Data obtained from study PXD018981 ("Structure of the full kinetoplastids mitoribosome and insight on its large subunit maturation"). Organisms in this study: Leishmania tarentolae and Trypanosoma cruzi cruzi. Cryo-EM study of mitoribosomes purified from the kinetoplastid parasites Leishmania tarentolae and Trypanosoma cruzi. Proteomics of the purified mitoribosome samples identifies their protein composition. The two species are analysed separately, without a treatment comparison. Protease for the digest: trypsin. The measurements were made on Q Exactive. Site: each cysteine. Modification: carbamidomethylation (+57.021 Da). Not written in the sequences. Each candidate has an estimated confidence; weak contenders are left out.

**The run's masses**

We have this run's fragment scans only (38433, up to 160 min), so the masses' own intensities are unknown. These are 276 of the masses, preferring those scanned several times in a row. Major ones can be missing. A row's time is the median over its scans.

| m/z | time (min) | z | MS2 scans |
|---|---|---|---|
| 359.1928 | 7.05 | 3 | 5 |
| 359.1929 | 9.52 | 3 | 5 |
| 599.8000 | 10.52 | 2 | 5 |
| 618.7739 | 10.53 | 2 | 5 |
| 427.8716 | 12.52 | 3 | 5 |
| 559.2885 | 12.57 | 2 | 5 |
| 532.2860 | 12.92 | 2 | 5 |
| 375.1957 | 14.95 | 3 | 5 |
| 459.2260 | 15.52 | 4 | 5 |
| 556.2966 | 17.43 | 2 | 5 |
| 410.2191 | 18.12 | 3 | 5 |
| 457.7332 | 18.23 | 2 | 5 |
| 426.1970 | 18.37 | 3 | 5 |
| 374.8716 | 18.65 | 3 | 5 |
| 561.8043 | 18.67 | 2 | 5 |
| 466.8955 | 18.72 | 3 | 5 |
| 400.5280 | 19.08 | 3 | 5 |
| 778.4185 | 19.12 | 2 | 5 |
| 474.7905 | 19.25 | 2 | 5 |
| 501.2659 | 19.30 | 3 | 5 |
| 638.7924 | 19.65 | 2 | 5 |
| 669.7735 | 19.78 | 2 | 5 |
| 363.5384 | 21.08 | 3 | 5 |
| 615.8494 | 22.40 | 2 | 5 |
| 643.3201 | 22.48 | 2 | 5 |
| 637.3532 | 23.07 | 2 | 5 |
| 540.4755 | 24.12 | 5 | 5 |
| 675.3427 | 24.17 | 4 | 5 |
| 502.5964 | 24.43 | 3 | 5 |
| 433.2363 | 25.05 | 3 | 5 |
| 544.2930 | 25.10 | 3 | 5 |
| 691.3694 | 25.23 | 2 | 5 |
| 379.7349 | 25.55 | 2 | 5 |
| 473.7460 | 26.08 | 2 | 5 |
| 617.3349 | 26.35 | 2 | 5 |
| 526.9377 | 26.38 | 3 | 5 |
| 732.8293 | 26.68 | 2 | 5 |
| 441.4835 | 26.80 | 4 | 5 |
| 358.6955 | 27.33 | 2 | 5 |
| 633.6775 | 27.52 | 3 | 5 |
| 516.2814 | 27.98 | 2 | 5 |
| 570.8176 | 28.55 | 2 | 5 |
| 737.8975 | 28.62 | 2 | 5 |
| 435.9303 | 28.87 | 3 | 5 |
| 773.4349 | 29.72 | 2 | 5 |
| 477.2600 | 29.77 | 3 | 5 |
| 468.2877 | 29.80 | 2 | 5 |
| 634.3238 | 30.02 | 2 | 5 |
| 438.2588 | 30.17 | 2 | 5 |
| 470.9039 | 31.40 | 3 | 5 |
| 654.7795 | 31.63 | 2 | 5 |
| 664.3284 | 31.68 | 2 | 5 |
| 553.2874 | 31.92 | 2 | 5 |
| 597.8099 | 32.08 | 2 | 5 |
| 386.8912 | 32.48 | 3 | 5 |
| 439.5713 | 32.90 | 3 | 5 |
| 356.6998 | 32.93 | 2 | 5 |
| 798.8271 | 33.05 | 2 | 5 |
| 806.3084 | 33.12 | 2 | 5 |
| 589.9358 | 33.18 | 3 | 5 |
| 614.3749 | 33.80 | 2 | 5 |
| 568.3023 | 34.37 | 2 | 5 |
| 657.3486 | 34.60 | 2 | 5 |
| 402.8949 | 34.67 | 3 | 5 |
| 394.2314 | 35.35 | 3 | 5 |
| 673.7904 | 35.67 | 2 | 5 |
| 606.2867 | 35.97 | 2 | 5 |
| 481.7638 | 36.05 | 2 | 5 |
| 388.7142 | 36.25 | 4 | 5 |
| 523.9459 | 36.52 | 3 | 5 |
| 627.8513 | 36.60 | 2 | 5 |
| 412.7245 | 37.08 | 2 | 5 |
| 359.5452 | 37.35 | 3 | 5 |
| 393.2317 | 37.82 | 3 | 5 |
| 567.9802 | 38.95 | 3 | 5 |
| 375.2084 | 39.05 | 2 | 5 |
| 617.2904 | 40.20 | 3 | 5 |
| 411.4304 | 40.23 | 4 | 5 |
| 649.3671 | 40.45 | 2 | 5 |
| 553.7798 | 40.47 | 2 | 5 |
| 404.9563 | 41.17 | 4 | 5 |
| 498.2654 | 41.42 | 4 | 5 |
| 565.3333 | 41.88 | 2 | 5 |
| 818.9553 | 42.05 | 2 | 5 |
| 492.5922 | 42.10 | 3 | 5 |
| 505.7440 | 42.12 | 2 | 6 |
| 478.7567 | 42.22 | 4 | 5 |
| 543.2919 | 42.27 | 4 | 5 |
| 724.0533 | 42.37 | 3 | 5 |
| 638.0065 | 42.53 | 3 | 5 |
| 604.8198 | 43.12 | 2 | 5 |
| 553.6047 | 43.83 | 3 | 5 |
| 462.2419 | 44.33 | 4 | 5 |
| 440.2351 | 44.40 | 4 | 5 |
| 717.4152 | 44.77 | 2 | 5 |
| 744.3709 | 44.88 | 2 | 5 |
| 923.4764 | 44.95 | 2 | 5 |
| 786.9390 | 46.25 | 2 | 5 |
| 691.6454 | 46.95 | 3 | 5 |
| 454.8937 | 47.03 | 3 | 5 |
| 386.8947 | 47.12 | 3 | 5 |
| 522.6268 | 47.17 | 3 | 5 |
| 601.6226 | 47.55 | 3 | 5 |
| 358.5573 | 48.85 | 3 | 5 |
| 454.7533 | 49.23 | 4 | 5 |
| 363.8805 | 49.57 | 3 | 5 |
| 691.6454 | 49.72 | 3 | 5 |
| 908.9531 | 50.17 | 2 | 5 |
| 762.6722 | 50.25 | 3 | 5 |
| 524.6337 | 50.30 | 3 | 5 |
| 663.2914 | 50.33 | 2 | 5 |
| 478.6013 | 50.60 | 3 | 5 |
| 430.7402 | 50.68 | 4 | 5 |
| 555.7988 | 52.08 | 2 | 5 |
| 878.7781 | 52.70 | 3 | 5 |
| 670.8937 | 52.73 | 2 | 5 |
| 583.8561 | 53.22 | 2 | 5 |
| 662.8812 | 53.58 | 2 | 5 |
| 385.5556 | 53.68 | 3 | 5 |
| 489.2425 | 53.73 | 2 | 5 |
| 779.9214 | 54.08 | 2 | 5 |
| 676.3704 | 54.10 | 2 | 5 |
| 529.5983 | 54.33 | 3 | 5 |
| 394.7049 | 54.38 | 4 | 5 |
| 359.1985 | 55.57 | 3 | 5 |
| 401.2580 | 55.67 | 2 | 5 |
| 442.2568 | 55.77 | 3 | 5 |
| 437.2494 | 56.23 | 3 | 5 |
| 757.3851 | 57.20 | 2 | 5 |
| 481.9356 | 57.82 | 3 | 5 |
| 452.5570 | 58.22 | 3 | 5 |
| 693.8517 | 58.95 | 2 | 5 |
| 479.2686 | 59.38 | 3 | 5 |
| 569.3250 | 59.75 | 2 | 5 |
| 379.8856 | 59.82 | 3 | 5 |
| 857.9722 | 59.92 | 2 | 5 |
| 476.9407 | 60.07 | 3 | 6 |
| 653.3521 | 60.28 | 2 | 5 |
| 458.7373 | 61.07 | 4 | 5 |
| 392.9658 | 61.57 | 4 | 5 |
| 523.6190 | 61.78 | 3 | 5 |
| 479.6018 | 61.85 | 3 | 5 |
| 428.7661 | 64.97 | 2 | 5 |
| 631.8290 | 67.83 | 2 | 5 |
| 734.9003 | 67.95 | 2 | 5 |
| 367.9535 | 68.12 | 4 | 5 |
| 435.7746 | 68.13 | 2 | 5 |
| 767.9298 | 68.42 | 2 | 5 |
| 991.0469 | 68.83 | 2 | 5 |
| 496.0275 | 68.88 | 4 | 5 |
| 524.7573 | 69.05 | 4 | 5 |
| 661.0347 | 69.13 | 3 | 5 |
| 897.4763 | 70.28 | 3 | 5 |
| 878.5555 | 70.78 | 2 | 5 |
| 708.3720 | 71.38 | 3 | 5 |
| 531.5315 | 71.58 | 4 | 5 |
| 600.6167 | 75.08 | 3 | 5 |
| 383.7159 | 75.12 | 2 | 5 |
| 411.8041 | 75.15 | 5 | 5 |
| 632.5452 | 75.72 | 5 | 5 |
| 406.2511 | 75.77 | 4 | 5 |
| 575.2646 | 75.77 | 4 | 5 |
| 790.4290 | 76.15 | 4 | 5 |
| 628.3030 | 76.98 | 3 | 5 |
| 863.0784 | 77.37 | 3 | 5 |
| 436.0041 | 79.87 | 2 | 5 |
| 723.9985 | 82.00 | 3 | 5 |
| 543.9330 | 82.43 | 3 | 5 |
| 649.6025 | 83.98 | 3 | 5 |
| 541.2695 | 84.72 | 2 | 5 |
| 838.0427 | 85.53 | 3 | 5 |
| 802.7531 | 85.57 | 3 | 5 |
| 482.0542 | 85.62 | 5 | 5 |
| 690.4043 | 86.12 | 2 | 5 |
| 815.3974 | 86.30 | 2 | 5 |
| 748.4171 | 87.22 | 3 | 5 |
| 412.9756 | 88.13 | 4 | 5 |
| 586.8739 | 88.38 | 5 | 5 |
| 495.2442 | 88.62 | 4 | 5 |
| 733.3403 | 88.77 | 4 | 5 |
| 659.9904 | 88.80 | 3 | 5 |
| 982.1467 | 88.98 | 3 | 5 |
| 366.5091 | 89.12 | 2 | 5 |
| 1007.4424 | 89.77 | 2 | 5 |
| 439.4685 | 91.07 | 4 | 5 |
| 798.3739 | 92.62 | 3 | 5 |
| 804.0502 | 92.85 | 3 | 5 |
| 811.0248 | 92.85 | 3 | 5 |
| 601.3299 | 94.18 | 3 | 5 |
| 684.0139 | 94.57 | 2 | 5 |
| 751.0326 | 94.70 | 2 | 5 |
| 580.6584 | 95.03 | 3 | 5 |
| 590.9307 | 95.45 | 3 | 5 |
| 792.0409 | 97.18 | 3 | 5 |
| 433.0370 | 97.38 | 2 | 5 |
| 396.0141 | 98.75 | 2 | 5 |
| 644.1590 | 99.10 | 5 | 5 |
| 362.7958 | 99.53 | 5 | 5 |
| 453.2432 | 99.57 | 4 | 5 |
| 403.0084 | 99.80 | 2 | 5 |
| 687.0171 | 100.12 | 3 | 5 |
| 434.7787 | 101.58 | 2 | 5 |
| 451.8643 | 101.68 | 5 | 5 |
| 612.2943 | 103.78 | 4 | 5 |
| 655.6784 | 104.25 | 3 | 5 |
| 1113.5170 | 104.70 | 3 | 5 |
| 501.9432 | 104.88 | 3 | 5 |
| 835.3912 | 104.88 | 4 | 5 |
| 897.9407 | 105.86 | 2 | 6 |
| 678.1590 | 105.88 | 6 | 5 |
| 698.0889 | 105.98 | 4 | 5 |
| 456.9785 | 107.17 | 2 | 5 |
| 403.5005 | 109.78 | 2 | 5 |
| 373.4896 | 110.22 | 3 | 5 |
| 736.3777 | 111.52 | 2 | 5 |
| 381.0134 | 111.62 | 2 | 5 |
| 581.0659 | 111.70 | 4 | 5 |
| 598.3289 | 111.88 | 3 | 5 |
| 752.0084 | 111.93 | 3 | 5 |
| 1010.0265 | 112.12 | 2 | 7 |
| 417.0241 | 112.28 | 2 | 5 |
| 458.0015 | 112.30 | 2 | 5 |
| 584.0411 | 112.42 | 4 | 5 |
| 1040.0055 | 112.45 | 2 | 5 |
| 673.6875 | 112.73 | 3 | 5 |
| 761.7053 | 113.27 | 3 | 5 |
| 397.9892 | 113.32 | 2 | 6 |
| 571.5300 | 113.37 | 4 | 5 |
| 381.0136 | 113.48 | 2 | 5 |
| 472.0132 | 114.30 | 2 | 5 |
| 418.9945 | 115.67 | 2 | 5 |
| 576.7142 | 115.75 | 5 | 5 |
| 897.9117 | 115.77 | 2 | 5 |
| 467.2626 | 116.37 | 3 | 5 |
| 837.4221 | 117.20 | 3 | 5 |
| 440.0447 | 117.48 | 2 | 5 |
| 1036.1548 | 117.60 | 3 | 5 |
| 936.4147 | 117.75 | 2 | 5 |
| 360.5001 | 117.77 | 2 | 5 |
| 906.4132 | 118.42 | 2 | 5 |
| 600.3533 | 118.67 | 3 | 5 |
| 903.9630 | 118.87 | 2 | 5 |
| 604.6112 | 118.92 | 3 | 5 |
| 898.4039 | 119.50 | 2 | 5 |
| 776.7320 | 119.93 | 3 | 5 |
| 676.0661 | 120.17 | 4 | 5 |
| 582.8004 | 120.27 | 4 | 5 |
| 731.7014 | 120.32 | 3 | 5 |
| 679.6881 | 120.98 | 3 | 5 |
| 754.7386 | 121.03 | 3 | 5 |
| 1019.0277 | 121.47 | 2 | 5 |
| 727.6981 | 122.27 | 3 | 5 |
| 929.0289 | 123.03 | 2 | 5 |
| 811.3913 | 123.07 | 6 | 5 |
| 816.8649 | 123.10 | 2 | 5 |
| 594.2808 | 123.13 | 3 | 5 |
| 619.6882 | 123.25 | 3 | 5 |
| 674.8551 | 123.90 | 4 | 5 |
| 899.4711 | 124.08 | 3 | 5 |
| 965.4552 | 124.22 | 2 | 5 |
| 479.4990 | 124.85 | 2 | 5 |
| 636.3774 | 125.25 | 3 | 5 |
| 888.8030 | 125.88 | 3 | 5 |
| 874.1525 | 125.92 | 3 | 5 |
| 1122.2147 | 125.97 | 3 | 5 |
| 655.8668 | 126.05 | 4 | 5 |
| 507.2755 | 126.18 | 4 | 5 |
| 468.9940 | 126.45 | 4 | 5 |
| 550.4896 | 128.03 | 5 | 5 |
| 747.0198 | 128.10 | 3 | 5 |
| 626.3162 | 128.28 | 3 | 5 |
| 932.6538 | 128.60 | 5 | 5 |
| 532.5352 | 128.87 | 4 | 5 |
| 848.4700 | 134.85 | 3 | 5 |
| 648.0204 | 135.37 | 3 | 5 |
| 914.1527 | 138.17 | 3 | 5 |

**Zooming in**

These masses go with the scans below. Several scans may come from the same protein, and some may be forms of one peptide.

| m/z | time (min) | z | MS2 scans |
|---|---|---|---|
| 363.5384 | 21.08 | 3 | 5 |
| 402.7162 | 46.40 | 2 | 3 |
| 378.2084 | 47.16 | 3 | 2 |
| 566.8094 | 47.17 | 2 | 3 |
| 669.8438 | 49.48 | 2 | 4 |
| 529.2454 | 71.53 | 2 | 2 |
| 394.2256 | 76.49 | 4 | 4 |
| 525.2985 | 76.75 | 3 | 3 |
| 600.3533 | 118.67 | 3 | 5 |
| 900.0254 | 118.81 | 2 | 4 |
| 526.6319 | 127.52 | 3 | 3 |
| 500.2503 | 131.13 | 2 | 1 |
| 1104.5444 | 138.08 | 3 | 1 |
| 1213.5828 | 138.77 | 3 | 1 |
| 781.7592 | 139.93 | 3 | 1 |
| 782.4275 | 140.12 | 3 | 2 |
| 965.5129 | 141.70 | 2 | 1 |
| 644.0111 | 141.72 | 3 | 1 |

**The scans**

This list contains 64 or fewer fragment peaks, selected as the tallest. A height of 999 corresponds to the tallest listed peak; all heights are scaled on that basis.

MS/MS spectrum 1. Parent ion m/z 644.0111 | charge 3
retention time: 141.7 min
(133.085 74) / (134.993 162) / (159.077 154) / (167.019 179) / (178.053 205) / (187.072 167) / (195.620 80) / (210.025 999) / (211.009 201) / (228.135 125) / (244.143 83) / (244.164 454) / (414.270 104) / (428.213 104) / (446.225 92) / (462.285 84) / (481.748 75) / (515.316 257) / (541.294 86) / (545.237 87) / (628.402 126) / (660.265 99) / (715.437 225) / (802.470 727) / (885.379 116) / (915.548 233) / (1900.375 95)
Fragment annotation: y2 at 244.164 | y4 at 414.270 | y5 at 515.316 | y6 at 628.402 | y7 at 715.437 | y8 at 802.470 | y9 at 915.548 | b2 at 187.072 | b5 at 545.237 | b6 at 660.265 | b8-NH3 at 885.379 | a2 at 159.077 | internal LN at 228.135
Proposed sequence: DALNMDLELISSITGLPK
Probability correct: 0.99

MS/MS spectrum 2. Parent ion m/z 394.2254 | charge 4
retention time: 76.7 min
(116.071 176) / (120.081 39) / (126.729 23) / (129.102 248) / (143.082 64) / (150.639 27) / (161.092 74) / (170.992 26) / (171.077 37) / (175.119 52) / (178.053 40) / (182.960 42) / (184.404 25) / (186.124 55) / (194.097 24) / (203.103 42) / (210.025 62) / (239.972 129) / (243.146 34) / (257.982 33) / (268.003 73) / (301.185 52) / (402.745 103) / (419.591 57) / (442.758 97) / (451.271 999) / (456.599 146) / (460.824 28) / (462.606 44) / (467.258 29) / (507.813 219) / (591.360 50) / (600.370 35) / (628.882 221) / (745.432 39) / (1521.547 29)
Fragment annotation: y1 at 175.119 | y5 at 591.360 | y7++ at 402.745 | y8++ at 451.271 | y8+++ at 301.185 | y9++ at 507.813 | y11++ at 600.370 | y12++ at 628.882 | y12+++ at 419.591 | y13+++ at 462.606 | b14+++ at 467.258 | y8-NH3++ at 442.758 | b2-H2O at 171.077 | a2 at 161.092 | internal GK at 186.124 | internal GGK at 243.146 | imm(F) at 120.081
Proposed sequence: STEGGKIPGRLVFGR
Probability correct: 0.99

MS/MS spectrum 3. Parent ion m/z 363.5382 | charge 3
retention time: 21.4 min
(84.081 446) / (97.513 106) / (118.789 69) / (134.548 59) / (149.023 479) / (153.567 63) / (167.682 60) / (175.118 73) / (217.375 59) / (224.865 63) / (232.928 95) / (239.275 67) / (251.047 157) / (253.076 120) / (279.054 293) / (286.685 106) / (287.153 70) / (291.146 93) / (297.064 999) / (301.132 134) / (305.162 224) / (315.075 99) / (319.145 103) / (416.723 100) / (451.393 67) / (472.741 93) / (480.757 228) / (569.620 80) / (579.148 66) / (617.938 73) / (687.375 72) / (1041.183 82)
Fragment annotation: y1 at 175.118 | y5++ at 286.685 | y7++ at 416.723 | y8++ at 480.757 | imm(K-NH3) at 84.081
Proposed sequence: KQMEGIARR
Probability correct: 0.75

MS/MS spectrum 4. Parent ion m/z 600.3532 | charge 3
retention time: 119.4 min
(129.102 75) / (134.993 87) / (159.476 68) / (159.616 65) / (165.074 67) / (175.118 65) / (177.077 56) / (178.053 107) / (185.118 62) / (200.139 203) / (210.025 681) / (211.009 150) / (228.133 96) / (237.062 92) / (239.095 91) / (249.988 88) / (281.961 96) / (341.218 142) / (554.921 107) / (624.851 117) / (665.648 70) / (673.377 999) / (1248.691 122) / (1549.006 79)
Fragment annotation: y1 at 175.118 | y11 at 1248.691 | y11++ at 624.851 | y12++ at 673.377 | b2 at 228.133 | b3 at 341.218 | a2 at 200.139
Proposed sequence: NLLLPPTYLDKGSIVR
Probability correct: 0.90

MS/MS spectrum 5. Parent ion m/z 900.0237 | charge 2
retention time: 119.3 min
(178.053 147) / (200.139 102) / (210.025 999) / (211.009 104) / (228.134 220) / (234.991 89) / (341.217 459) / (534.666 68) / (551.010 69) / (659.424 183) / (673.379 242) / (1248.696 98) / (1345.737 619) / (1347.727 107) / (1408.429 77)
The same neutral mass as scan 4, in a different charge state and at about the same time. Recurring here: that scan's b2, b3, y11 and y12++.
Fragment annotation: y6 at 659.424 | y11 at 1248.696 | y12 at 1345.737 | y12++ at 673.379 | b2 at 228.134 | b3 at 341.217 | a2 at 200.139
Proposed sequence: NLLLPPTYLDKGSIVR
Probability correct: 0.90

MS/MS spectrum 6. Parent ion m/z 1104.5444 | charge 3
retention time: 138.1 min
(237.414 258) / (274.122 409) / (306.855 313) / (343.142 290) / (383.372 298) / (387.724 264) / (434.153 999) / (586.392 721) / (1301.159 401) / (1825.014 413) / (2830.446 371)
Fragment annotation: y5 at 586.392 | y24++ at 1301.159 | b2 at 274.122 | b3 at 434.153
Proposed sequence: LCCIYGLGLQGSFESAFSN[Deamidated]YIVEDPITKK picked at isotope +1
Probability correct: 0.35
Not ruled out: LCCIYGLGLQGSFESAFSNYIVEDPITKK picked at isotope +2, probability 0.15; LCCIYGLGLQ[Deamidated]GSFESAFSNYIVEDPITKK picked at isotope +1, probability 0.10
The 1 Da shift has two readings: isotope or deamidation.

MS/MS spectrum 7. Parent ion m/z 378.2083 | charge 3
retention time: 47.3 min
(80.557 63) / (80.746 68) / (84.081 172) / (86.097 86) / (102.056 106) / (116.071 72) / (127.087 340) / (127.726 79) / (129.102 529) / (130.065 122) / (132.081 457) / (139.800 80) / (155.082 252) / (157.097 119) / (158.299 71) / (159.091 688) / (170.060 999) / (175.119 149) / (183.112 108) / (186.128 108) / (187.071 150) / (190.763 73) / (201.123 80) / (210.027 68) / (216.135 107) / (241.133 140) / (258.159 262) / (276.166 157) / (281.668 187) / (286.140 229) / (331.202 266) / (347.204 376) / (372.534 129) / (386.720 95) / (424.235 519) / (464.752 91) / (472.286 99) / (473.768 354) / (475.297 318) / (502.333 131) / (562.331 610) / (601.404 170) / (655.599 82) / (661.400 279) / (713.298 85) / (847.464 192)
Fragment annotation: y1 at 175.119 | y2 at 276.166 | y3 at 347.204 | y4 at 475.297 | y5 at 562.331 | y5++ at 281.668 | y6 at 661.400 | y6++ at 331.202 | y8 at 847.464 | y8++ at 424.235 | y9++ at 473.768 | y7-H2O++ at 386.720 | a2 at 258.159 | prec-NH3+++ at 372.534 | internal VG-CO at 129.102 | internal VG at 157.097 | internal GE at 187.071 | internal SK at 216.135 | internal VGE at 286.140 | imm(K-NH3) at 84.081 | imm(E) at 102.056 | imm(W) at 159.091
Proposed sequence: WVGEVSKATR
Probability correct: 0.99

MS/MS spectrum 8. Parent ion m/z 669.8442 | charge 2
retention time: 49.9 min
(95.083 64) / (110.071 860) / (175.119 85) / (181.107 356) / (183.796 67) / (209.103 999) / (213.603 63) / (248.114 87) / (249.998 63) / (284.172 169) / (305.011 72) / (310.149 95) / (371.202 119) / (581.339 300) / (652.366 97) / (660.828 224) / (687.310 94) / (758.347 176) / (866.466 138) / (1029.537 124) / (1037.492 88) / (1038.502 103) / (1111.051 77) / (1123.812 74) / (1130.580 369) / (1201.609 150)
Fragment annotation: y2 at 284.172 | y3 at 371.202 | y5 at 581.339 | y6 at 652.366 | y8 at 866.466 | y9 at 1029.537 | y10 at 1130.580 | y11 at 1201.609 | b2 at 209.103 | b3 at 310.149 | b6 at 687.310 | b7 at 758.347 | b10-H2O at 1037.492 | a2 at 181.107 | prec-H2O++ at 660.828 | imm(H) at 110.071 | b10-H2O isotope at 1038.502
Proposed sequence: HATYDVAPLSHK
Probability correct: 0.99

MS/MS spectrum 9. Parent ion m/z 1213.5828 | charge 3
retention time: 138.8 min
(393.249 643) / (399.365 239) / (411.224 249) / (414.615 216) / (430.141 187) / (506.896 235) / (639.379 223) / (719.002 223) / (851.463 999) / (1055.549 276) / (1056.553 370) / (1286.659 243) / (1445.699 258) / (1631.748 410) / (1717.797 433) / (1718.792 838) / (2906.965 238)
Fragment annotation: y3 at 393.249 | y5 at 639.379 | y7 at 851.463 | y9 at 1055.549 | y12 at 1445.699 | y14 at 1631.748 | y15 at 1718.792 | y31-NH3++ at 1717.797 | internal PAEI at 411.224 | y9 isotope at 1056.553
Proposed sequence: GKPAEILFDFGNSNESLVSGECTQ[Deamidated]GFPDFVFVK picked at isotope +2
Probability correct: 0.35
Not ruled out: GKPAEILFDFGNSN[Deamidated]ESLVSGECTQGFPDFVFVK picked at isotope +2, probability 0.10; GKPAEILFDFGN[Deamidated]SNESLVSGECTQGFPDFVFVK picked at isotope +2, probability 0.10

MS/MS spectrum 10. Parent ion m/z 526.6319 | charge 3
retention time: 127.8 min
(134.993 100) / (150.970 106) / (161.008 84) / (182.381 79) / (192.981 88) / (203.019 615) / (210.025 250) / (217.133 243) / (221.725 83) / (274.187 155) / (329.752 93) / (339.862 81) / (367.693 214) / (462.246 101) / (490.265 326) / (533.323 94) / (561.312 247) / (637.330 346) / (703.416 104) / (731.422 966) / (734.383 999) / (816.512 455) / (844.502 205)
Fragment annotation: y2 at 274.187 | y4 at 490.265 | y5 at 637.330 | y6 at 734.383 | y6++ at 367.693 | b4 at 462.246 | b5 at 561.312 | b7 at 731.422 | b8 at 844.502 | a8 at 816.512
Proposed sequence: RASFVLGIPFSEVR
Probability correct: 0.99

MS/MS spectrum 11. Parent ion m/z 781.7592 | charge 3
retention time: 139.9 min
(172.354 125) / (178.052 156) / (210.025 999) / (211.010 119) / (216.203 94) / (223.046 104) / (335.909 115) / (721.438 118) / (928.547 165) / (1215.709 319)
Fragment annotation: y9 at 928.547 | y12 at 1215.709 | y14++ at 721.438
Proposed sequence: DALNMDLELISSITGLPKGTVR
Probability correct: 0.60

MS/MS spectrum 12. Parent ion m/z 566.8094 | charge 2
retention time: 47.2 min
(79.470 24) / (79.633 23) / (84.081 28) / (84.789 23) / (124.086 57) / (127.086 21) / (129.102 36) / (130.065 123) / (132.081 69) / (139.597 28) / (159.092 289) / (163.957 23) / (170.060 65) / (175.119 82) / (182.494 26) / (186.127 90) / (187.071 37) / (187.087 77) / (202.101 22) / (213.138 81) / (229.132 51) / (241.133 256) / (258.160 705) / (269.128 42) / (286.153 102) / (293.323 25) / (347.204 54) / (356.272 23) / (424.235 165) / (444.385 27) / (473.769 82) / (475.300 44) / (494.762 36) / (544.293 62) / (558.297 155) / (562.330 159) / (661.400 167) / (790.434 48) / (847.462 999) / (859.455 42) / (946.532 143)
The same neutral mass as scan 7, in a different charge state and at about the same time. The peaks in common include that scan's y1, y3, y4, y5, y6, y8, y8++ and y9++.
Fragment annotation: y1 at 175.119 | y3 at 347.204 | y4 at 475.300 | y5 at 562.330 | y6 at 661.400 | y7 at 790.434 | y8 at 847.462 | y8++ at 424.235 | y9 at 946.532 | y9++ at 473.769 | b2 at 286.153 | a2 at 258.160 | prec-NH3++ at 558.297 | internal GE at 187.071 | imm(K-NH3) at 84.081 | imm(W) at 159.092
Proposed sequence: WVGEVSKATR
Probability correct: 0.99

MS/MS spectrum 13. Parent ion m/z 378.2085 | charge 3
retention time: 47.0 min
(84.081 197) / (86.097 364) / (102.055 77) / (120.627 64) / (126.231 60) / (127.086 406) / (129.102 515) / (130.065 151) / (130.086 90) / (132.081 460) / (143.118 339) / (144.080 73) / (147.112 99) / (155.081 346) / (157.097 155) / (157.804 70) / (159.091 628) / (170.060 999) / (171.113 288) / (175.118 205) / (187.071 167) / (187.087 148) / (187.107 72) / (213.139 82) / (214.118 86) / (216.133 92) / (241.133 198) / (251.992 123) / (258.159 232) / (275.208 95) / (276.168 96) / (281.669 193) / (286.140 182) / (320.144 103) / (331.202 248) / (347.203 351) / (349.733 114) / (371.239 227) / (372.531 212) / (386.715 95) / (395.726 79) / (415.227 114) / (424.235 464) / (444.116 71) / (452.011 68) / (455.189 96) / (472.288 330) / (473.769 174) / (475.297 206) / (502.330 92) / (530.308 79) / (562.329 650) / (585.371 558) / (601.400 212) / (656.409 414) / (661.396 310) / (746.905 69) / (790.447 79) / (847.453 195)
The same neutral mass as scan 12, in a different charge state and at about the same time. The peaks in common include that scan's y3, y4, y5, y6, y7, y8, y8++ and y9++.
Fragment annotation: y1 at 175.118 | y2 at 276.168 | y3 at 347.203 | y4 at 475.297 | y5 at 562.329 | y5++ at 281.669 | y6 at 661.396 | y6++ at 331.202 | y7 at 790.447 | y7++ at 395.726 | y8 at 847.453 | y8++ at 424.235 | y9++ at 473.769 | y7-H2O++ at 386.715 | y8-H2O++ at 415.227 | a2 at 258.159 | prec-NH3+++ at 372.531 | internal VGE at 286.140 | imm(K-NH3) at 84.081 | imm(E) at 102.055 | imm(W) at 159.091
Proposed sequence: WVGEVSKATR
Probability correct: 0.99

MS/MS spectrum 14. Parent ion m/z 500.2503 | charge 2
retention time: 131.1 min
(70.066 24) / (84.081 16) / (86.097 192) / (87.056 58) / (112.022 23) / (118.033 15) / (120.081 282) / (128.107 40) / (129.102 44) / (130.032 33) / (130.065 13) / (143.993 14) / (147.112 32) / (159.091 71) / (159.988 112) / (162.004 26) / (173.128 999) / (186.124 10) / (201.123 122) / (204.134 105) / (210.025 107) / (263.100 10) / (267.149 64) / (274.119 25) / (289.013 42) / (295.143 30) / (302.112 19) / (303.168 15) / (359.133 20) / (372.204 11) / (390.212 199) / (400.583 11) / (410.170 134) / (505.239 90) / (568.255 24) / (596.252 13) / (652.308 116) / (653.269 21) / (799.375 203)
Fragment annotation: y1 at 147.112 | y2 at 204.134 | y3 at 390.212 | y4 at 505.239 | y5 at 652.308 | y6 at 799.375 | b2 at 201.123 | y1-H2O at 129.102 | y2-H2O at 186.124 | y3-H2O at 372.204 | a2 at 173.128 | internal FD at 263.100 | internal FF-CO at 267.149 | internal DW-CO at 274.119 | internal FF at 295.143 | internal DW at 302.112 | internal DWG at 359.133 | internal FFD at 410.170 | internal FFDW at 596.252 | imm(K-NH3) at 84.081 | imm(L/I) at 86.097 | imm(F) at 120.081 | imm(W) at 159.091
Proposed sequence: SIFFDWGK
Probability correct: 0.99

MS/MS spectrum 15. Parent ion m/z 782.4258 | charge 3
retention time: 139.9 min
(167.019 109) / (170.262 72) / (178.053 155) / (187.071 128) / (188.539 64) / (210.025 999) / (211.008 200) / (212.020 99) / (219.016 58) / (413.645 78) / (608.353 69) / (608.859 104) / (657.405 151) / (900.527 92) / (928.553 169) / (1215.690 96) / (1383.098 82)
Fragment annotation: y6 at 657.405 | y9 at 928.553 | y12 at 1215.690 | y12++ at 608.353 | b2 at 187.071 | y12++ isotope at 608.859
Proposed sequence: DALNMDLELISSITGLPKGTVR picked at isotope +2
Probability correct: 0.60

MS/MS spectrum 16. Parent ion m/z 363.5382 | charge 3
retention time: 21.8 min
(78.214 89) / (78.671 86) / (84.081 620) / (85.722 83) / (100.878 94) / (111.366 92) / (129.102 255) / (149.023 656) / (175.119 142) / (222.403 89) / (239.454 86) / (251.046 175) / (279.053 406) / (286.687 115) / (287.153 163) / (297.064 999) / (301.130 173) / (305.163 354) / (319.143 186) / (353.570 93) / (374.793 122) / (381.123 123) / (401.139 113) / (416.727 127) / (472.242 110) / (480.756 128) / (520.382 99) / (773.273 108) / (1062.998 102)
Fragment annotation: y1 at 175.119 | y5++ at 286.687 | y7++ at 416.727 | y8++ at 480.756 | y8-NH3++ at 472.242 | imm(K-NH3) at 84.081
Proposed sequence: KQMEGIARR
Probability correct: 0.90

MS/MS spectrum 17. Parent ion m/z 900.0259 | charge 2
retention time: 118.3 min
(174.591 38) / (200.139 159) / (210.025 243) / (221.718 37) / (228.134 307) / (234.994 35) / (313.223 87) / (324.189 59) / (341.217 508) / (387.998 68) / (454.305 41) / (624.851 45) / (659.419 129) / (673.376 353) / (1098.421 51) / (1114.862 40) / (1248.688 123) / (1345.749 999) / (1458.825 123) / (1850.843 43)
The same neutral mass as scan 4, at another charge. Shared peaks include scan 4's b2, b3, y11, y11++ and y12++.
Fragment annotation: y6 at 659.419 | y11 at 1248.688 | y11++ at 624.851 | y12 at 1345.749 | y12++ at 673.376 | y13 at 1458.825 | b2 at 228.134 | b3 at 341.217 | b4 at 454.305 | b3-NH3 at 324.189 | a2 at 200.139 | a3 at 313.223
Proposed sequence: NLLLPPTYLDKGSIVR
Probability correct: 0.90

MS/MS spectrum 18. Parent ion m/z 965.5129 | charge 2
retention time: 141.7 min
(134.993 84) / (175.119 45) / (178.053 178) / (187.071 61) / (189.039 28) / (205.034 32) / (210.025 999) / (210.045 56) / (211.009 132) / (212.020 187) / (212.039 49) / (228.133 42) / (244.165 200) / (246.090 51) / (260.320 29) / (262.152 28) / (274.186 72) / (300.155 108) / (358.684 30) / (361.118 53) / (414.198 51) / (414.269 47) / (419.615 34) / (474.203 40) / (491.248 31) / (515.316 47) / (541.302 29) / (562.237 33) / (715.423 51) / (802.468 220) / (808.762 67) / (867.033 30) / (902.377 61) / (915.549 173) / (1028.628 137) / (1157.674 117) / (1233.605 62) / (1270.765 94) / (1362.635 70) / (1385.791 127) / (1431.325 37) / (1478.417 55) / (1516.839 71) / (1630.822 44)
The same neutral mass as scan 1, at another charge and at about the same time. Shared peaks include scan 1's b2, y2, y4, y5, y7, y8 and y9.
Fragment annotation: y2 at 244.165 | y4 at 414.269 | y5 at 515.316 | y7 at 715.423 | y8 at 802.468 | y9 at 915.549 | y10 at 1028.628 | y11 at 1157.674 | y12 at 1270.765 | y13 at 1385.791 | y14 at 1516.839 | b2 at 187.071 | b3 at 300.155 | b4 at 414.198 | b8 at 902.377 | internal NMD at 361.118 | internal LNMD at 474.203
Proposed sequence: DALNMDLELISSITGLPK
Probability correct: 0.99

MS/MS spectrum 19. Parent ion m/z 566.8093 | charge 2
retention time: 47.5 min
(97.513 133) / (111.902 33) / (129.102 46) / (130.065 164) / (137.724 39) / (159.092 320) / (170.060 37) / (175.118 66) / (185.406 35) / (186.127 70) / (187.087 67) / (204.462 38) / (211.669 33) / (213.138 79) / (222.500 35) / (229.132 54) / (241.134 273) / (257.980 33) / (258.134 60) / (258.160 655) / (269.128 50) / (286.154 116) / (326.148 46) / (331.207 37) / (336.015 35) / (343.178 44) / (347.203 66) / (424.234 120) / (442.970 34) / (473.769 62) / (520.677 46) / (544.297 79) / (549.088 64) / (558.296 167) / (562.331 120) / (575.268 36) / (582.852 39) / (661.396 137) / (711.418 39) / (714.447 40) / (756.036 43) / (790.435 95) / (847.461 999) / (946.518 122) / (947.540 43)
Same precursor as scan 12 and at about the same time. Shared peaks include scan 12's y3, y5, y6, y7, y8, y8++, y9 and y9++.
Fragment annotation: y1 at 175.118 | y3 at 347.203 | y5 at 562.331 | y6 at 661.396 | y6++ at 331.207 | y7 at 790.435 | y8 at 847.461 | y8++ at 424.234 | y9 at 946.518 | y9++ at 473.769 | b2 at 286.154 | b3 at 343.178 | a2 at 258.160 | prec-NH3++ at 558.296 | imm(W) at 159.092
Proposed sequence: WVGEVSKATR
Probability correct: 0.99

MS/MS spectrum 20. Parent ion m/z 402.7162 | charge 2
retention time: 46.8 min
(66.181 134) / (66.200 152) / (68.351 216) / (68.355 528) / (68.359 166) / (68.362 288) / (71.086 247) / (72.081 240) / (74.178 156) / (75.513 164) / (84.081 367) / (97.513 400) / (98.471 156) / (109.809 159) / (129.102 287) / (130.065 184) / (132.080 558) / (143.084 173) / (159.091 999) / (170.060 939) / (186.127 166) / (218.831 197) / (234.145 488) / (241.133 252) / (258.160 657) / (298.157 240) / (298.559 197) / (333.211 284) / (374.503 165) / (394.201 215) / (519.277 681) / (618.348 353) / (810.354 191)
Against scan 7, this peptide measures about 328.19 Da lighter. Moved by the same mass: scan 7's y5 to 234.145 (y2 here), y6 to 333.211 (y3 here), y8 to 519.277 (y5 here).
Fragment annotation: y2 at 234.145 | y3 at 333.211 | y5 at 519.277 | y6 at 618.348 | y1-H2O at 129.102 | a2 at 258.160 | prec-NH3++ at 394.201 | imm(V) at 72.081 | imm(K-NH3) at 84.081 | imm(W) at 159.091
Proposed sequence: WVGEVSK
Probability correct: 0.80

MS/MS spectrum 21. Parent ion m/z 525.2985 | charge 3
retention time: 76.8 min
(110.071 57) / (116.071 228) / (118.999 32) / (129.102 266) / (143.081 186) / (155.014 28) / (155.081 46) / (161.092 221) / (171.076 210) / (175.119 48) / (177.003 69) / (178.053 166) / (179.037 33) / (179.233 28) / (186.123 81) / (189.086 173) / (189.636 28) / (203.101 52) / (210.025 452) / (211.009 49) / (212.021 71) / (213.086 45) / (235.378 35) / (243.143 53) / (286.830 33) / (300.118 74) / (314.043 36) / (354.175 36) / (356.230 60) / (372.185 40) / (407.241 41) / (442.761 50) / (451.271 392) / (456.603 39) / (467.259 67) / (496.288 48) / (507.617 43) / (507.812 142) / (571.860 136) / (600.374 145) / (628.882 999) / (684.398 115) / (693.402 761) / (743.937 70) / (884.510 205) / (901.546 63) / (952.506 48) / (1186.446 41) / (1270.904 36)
The same neutral mass as scan 2, in a different charge state and at about the same time. Shared peaks include scan 2's y1, y8++, y9++, y11++ and y12++.
Fragment annotation: y1 at 175.119 | y8++ at 451.271 | y9++ at 507.812 | y10++ at 571.860 | y11++ at 600.374 | y12++ at 628.882 | y13++ at 693.402 | y14+++ at 496.288 | b2 at 189.086 | y8-NH3 at 884.510 | y8-NH3++ at 442.761 | y13-H2O++ at 684.398 | b2-H2O at 171.076 | b3-H2O at 300.118 | a2 at 161.092 | internal PG at 155.081 | internal GK at 186.123 | internal GGK at 243.143 | internal GGKI at 356.230 | internal EGGK at 372.185
Proposed sequence: STEGGKIPGRLVFGR
Probability correct: 0.99

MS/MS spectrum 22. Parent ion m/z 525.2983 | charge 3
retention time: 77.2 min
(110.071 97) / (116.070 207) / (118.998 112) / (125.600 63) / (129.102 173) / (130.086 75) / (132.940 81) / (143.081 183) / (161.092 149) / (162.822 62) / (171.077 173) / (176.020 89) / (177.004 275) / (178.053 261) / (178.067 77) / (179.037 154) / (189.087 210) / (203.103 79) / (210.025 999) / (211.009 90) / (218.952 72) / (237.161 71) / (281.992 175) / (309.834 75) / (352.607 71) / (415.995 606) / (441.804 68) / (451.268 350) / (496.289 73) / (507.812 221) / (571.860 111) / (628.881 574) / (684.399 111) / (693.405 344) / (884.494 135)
The same neutral mass as scan 2, in a different charge state. Shared peaks include that scan's y8++, y9++ and y12++.
Fragment annotation: y8++ at 451.268 | y9++ at 507.812 | y10++ at 571.860 | y12++ at 628.881 | y13++ at 693.405 | y14+++ at 496.289 | b2 at 189.087 | y13-H2O++ at 684.399 | b2-H2O at 171.077 | a2 at 161.092
Proposed sequence: STEGGKIPGRLVFGR
Probability correct: 0.90

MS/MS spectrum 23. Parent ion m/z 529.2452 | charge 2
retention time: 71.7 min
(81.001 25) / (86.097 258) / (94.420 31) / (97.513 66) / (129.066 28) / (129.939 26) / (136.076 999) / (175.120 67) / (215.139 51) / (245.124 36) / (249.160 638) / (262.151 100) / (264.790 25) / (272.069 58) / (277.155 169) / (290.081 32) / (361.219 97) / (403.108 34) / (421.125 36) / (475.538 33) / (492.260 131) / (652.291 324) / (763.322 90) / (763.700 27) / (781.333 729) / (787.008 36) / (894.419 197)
Fragment annotation: y1 at 175.120 | y2 at 262.151 | y3 at 361.219 | y4 at 492.260 | y5 at 652.291 | y6 at 781.333 | y7 at 894.419 | b2 at 277.155 | y2-NH3 at 245.124 | y6-H2O at 763.322 | a2 at 249.160 | internal EC-H2O at 272.069 | internal EC at 290.081 | internal ECM-H2O at 403.108 | internal ECM at 421.125 | imm(L/I) at 86.097 | imm(Y) at 136.076
Proposed sequence: YLECMVSR
Probability correct: 0.99

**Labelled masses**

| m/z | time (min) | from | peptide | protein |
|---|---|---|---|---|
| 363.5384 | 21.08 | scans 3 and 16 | KQMEGIARR | Uncharacterized protein (A0A2V2X531) |
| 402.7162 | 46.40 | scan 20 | WVGEVSK (uncertain) | Uncharacterized protein (A0A2V2X531), if the peptide is right |
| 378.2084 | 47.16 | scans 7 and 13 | WVGEVSKATR | Uncharacterized protein (A0A2V2X531) |
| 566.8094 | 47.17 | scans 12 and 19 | WVGEVSKATR | Uncharacterized protein (A0A2V2X531) |
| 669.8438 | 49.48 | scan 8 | HATYDVAPLSHK | Uncharacterized protein (A0A2V2X531) |
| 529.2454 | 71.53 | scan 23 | YLECMVSR | Uncharacterized protein (A0A2V2X531) |
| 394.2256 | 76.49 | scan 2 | STEGGKIPGRLVFGR | Uncharacterized protein (A0A2V2X531) |
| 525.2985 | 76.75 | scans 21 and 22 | STEGGKIPGRLVFGR | Uncharacterized protein (A0A2V2X531) |
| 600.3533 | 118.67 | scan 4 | NLLLPPTYLDKGSIVR | a variant or close relative of Uncharacterized protein (A0A2V2X531) |
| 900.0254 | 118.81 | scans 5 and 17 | NLLLPPTYLDKGSIVR | a variant or close relative of Uncharacterized protein (A0A2V2X531) |
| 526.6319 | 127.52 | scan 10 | RASFVLGIPFSEVR | Uncharacterized protein (A0A2V2X531) |
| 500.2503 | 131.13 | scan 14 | SIFFDWGK | Uncharacterized protein (A0A2V2X531) |
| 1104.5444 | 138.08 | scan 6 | LCCIYGLGLQGSFESAFSN[Deamidated]YIVEDPITKK picked at isotope +1 (only a guess) | Uncharacterized protein (A0A2V2X531), if the peptide is right |
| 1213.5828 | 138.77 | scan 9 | GKPAEILFDFGNSNESLVSGECTQ[Deamidated]GFPDFVFVK picked at isotope +2 (only a guess) | a variant or close relative of Uncharacterized protein (A0A2V2X531), if the peptide is right |
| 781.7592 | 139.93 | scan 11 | DALNMDLELISSITGLPKGTVR (uncertain) | Uncharacterized protein (A0A2V2X531), if the peptide is right |
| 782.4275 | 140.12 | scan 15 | DALNMDLELISSITGLPKGTVR picked at isotope +2 (uncertain) | Uncharacterized protein (A0A2V2X531), if the peptide is right |
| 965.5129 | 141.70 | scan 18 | DALNMDLELISSITGLPK | Uncharacterized protein (A0A2V2X531) |
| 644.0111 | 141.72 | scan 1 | DALNMDLELISSITGLPK | Uncharacterized protein (A0A2V2X531) |

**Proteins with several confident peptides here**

- Scans 1, 2, 4, 5, 7, 8, 10, 12, 13, 14, 16, 17, 18, 19, 21, 22 and 23: 9 peptides of Uncharacterized protein (C3747_28g9, A0A2V2X531, Trypanosoma cruzi) or of its close relatives. Scans 3, 6, 9, 11, 15 and 20 may belong here too.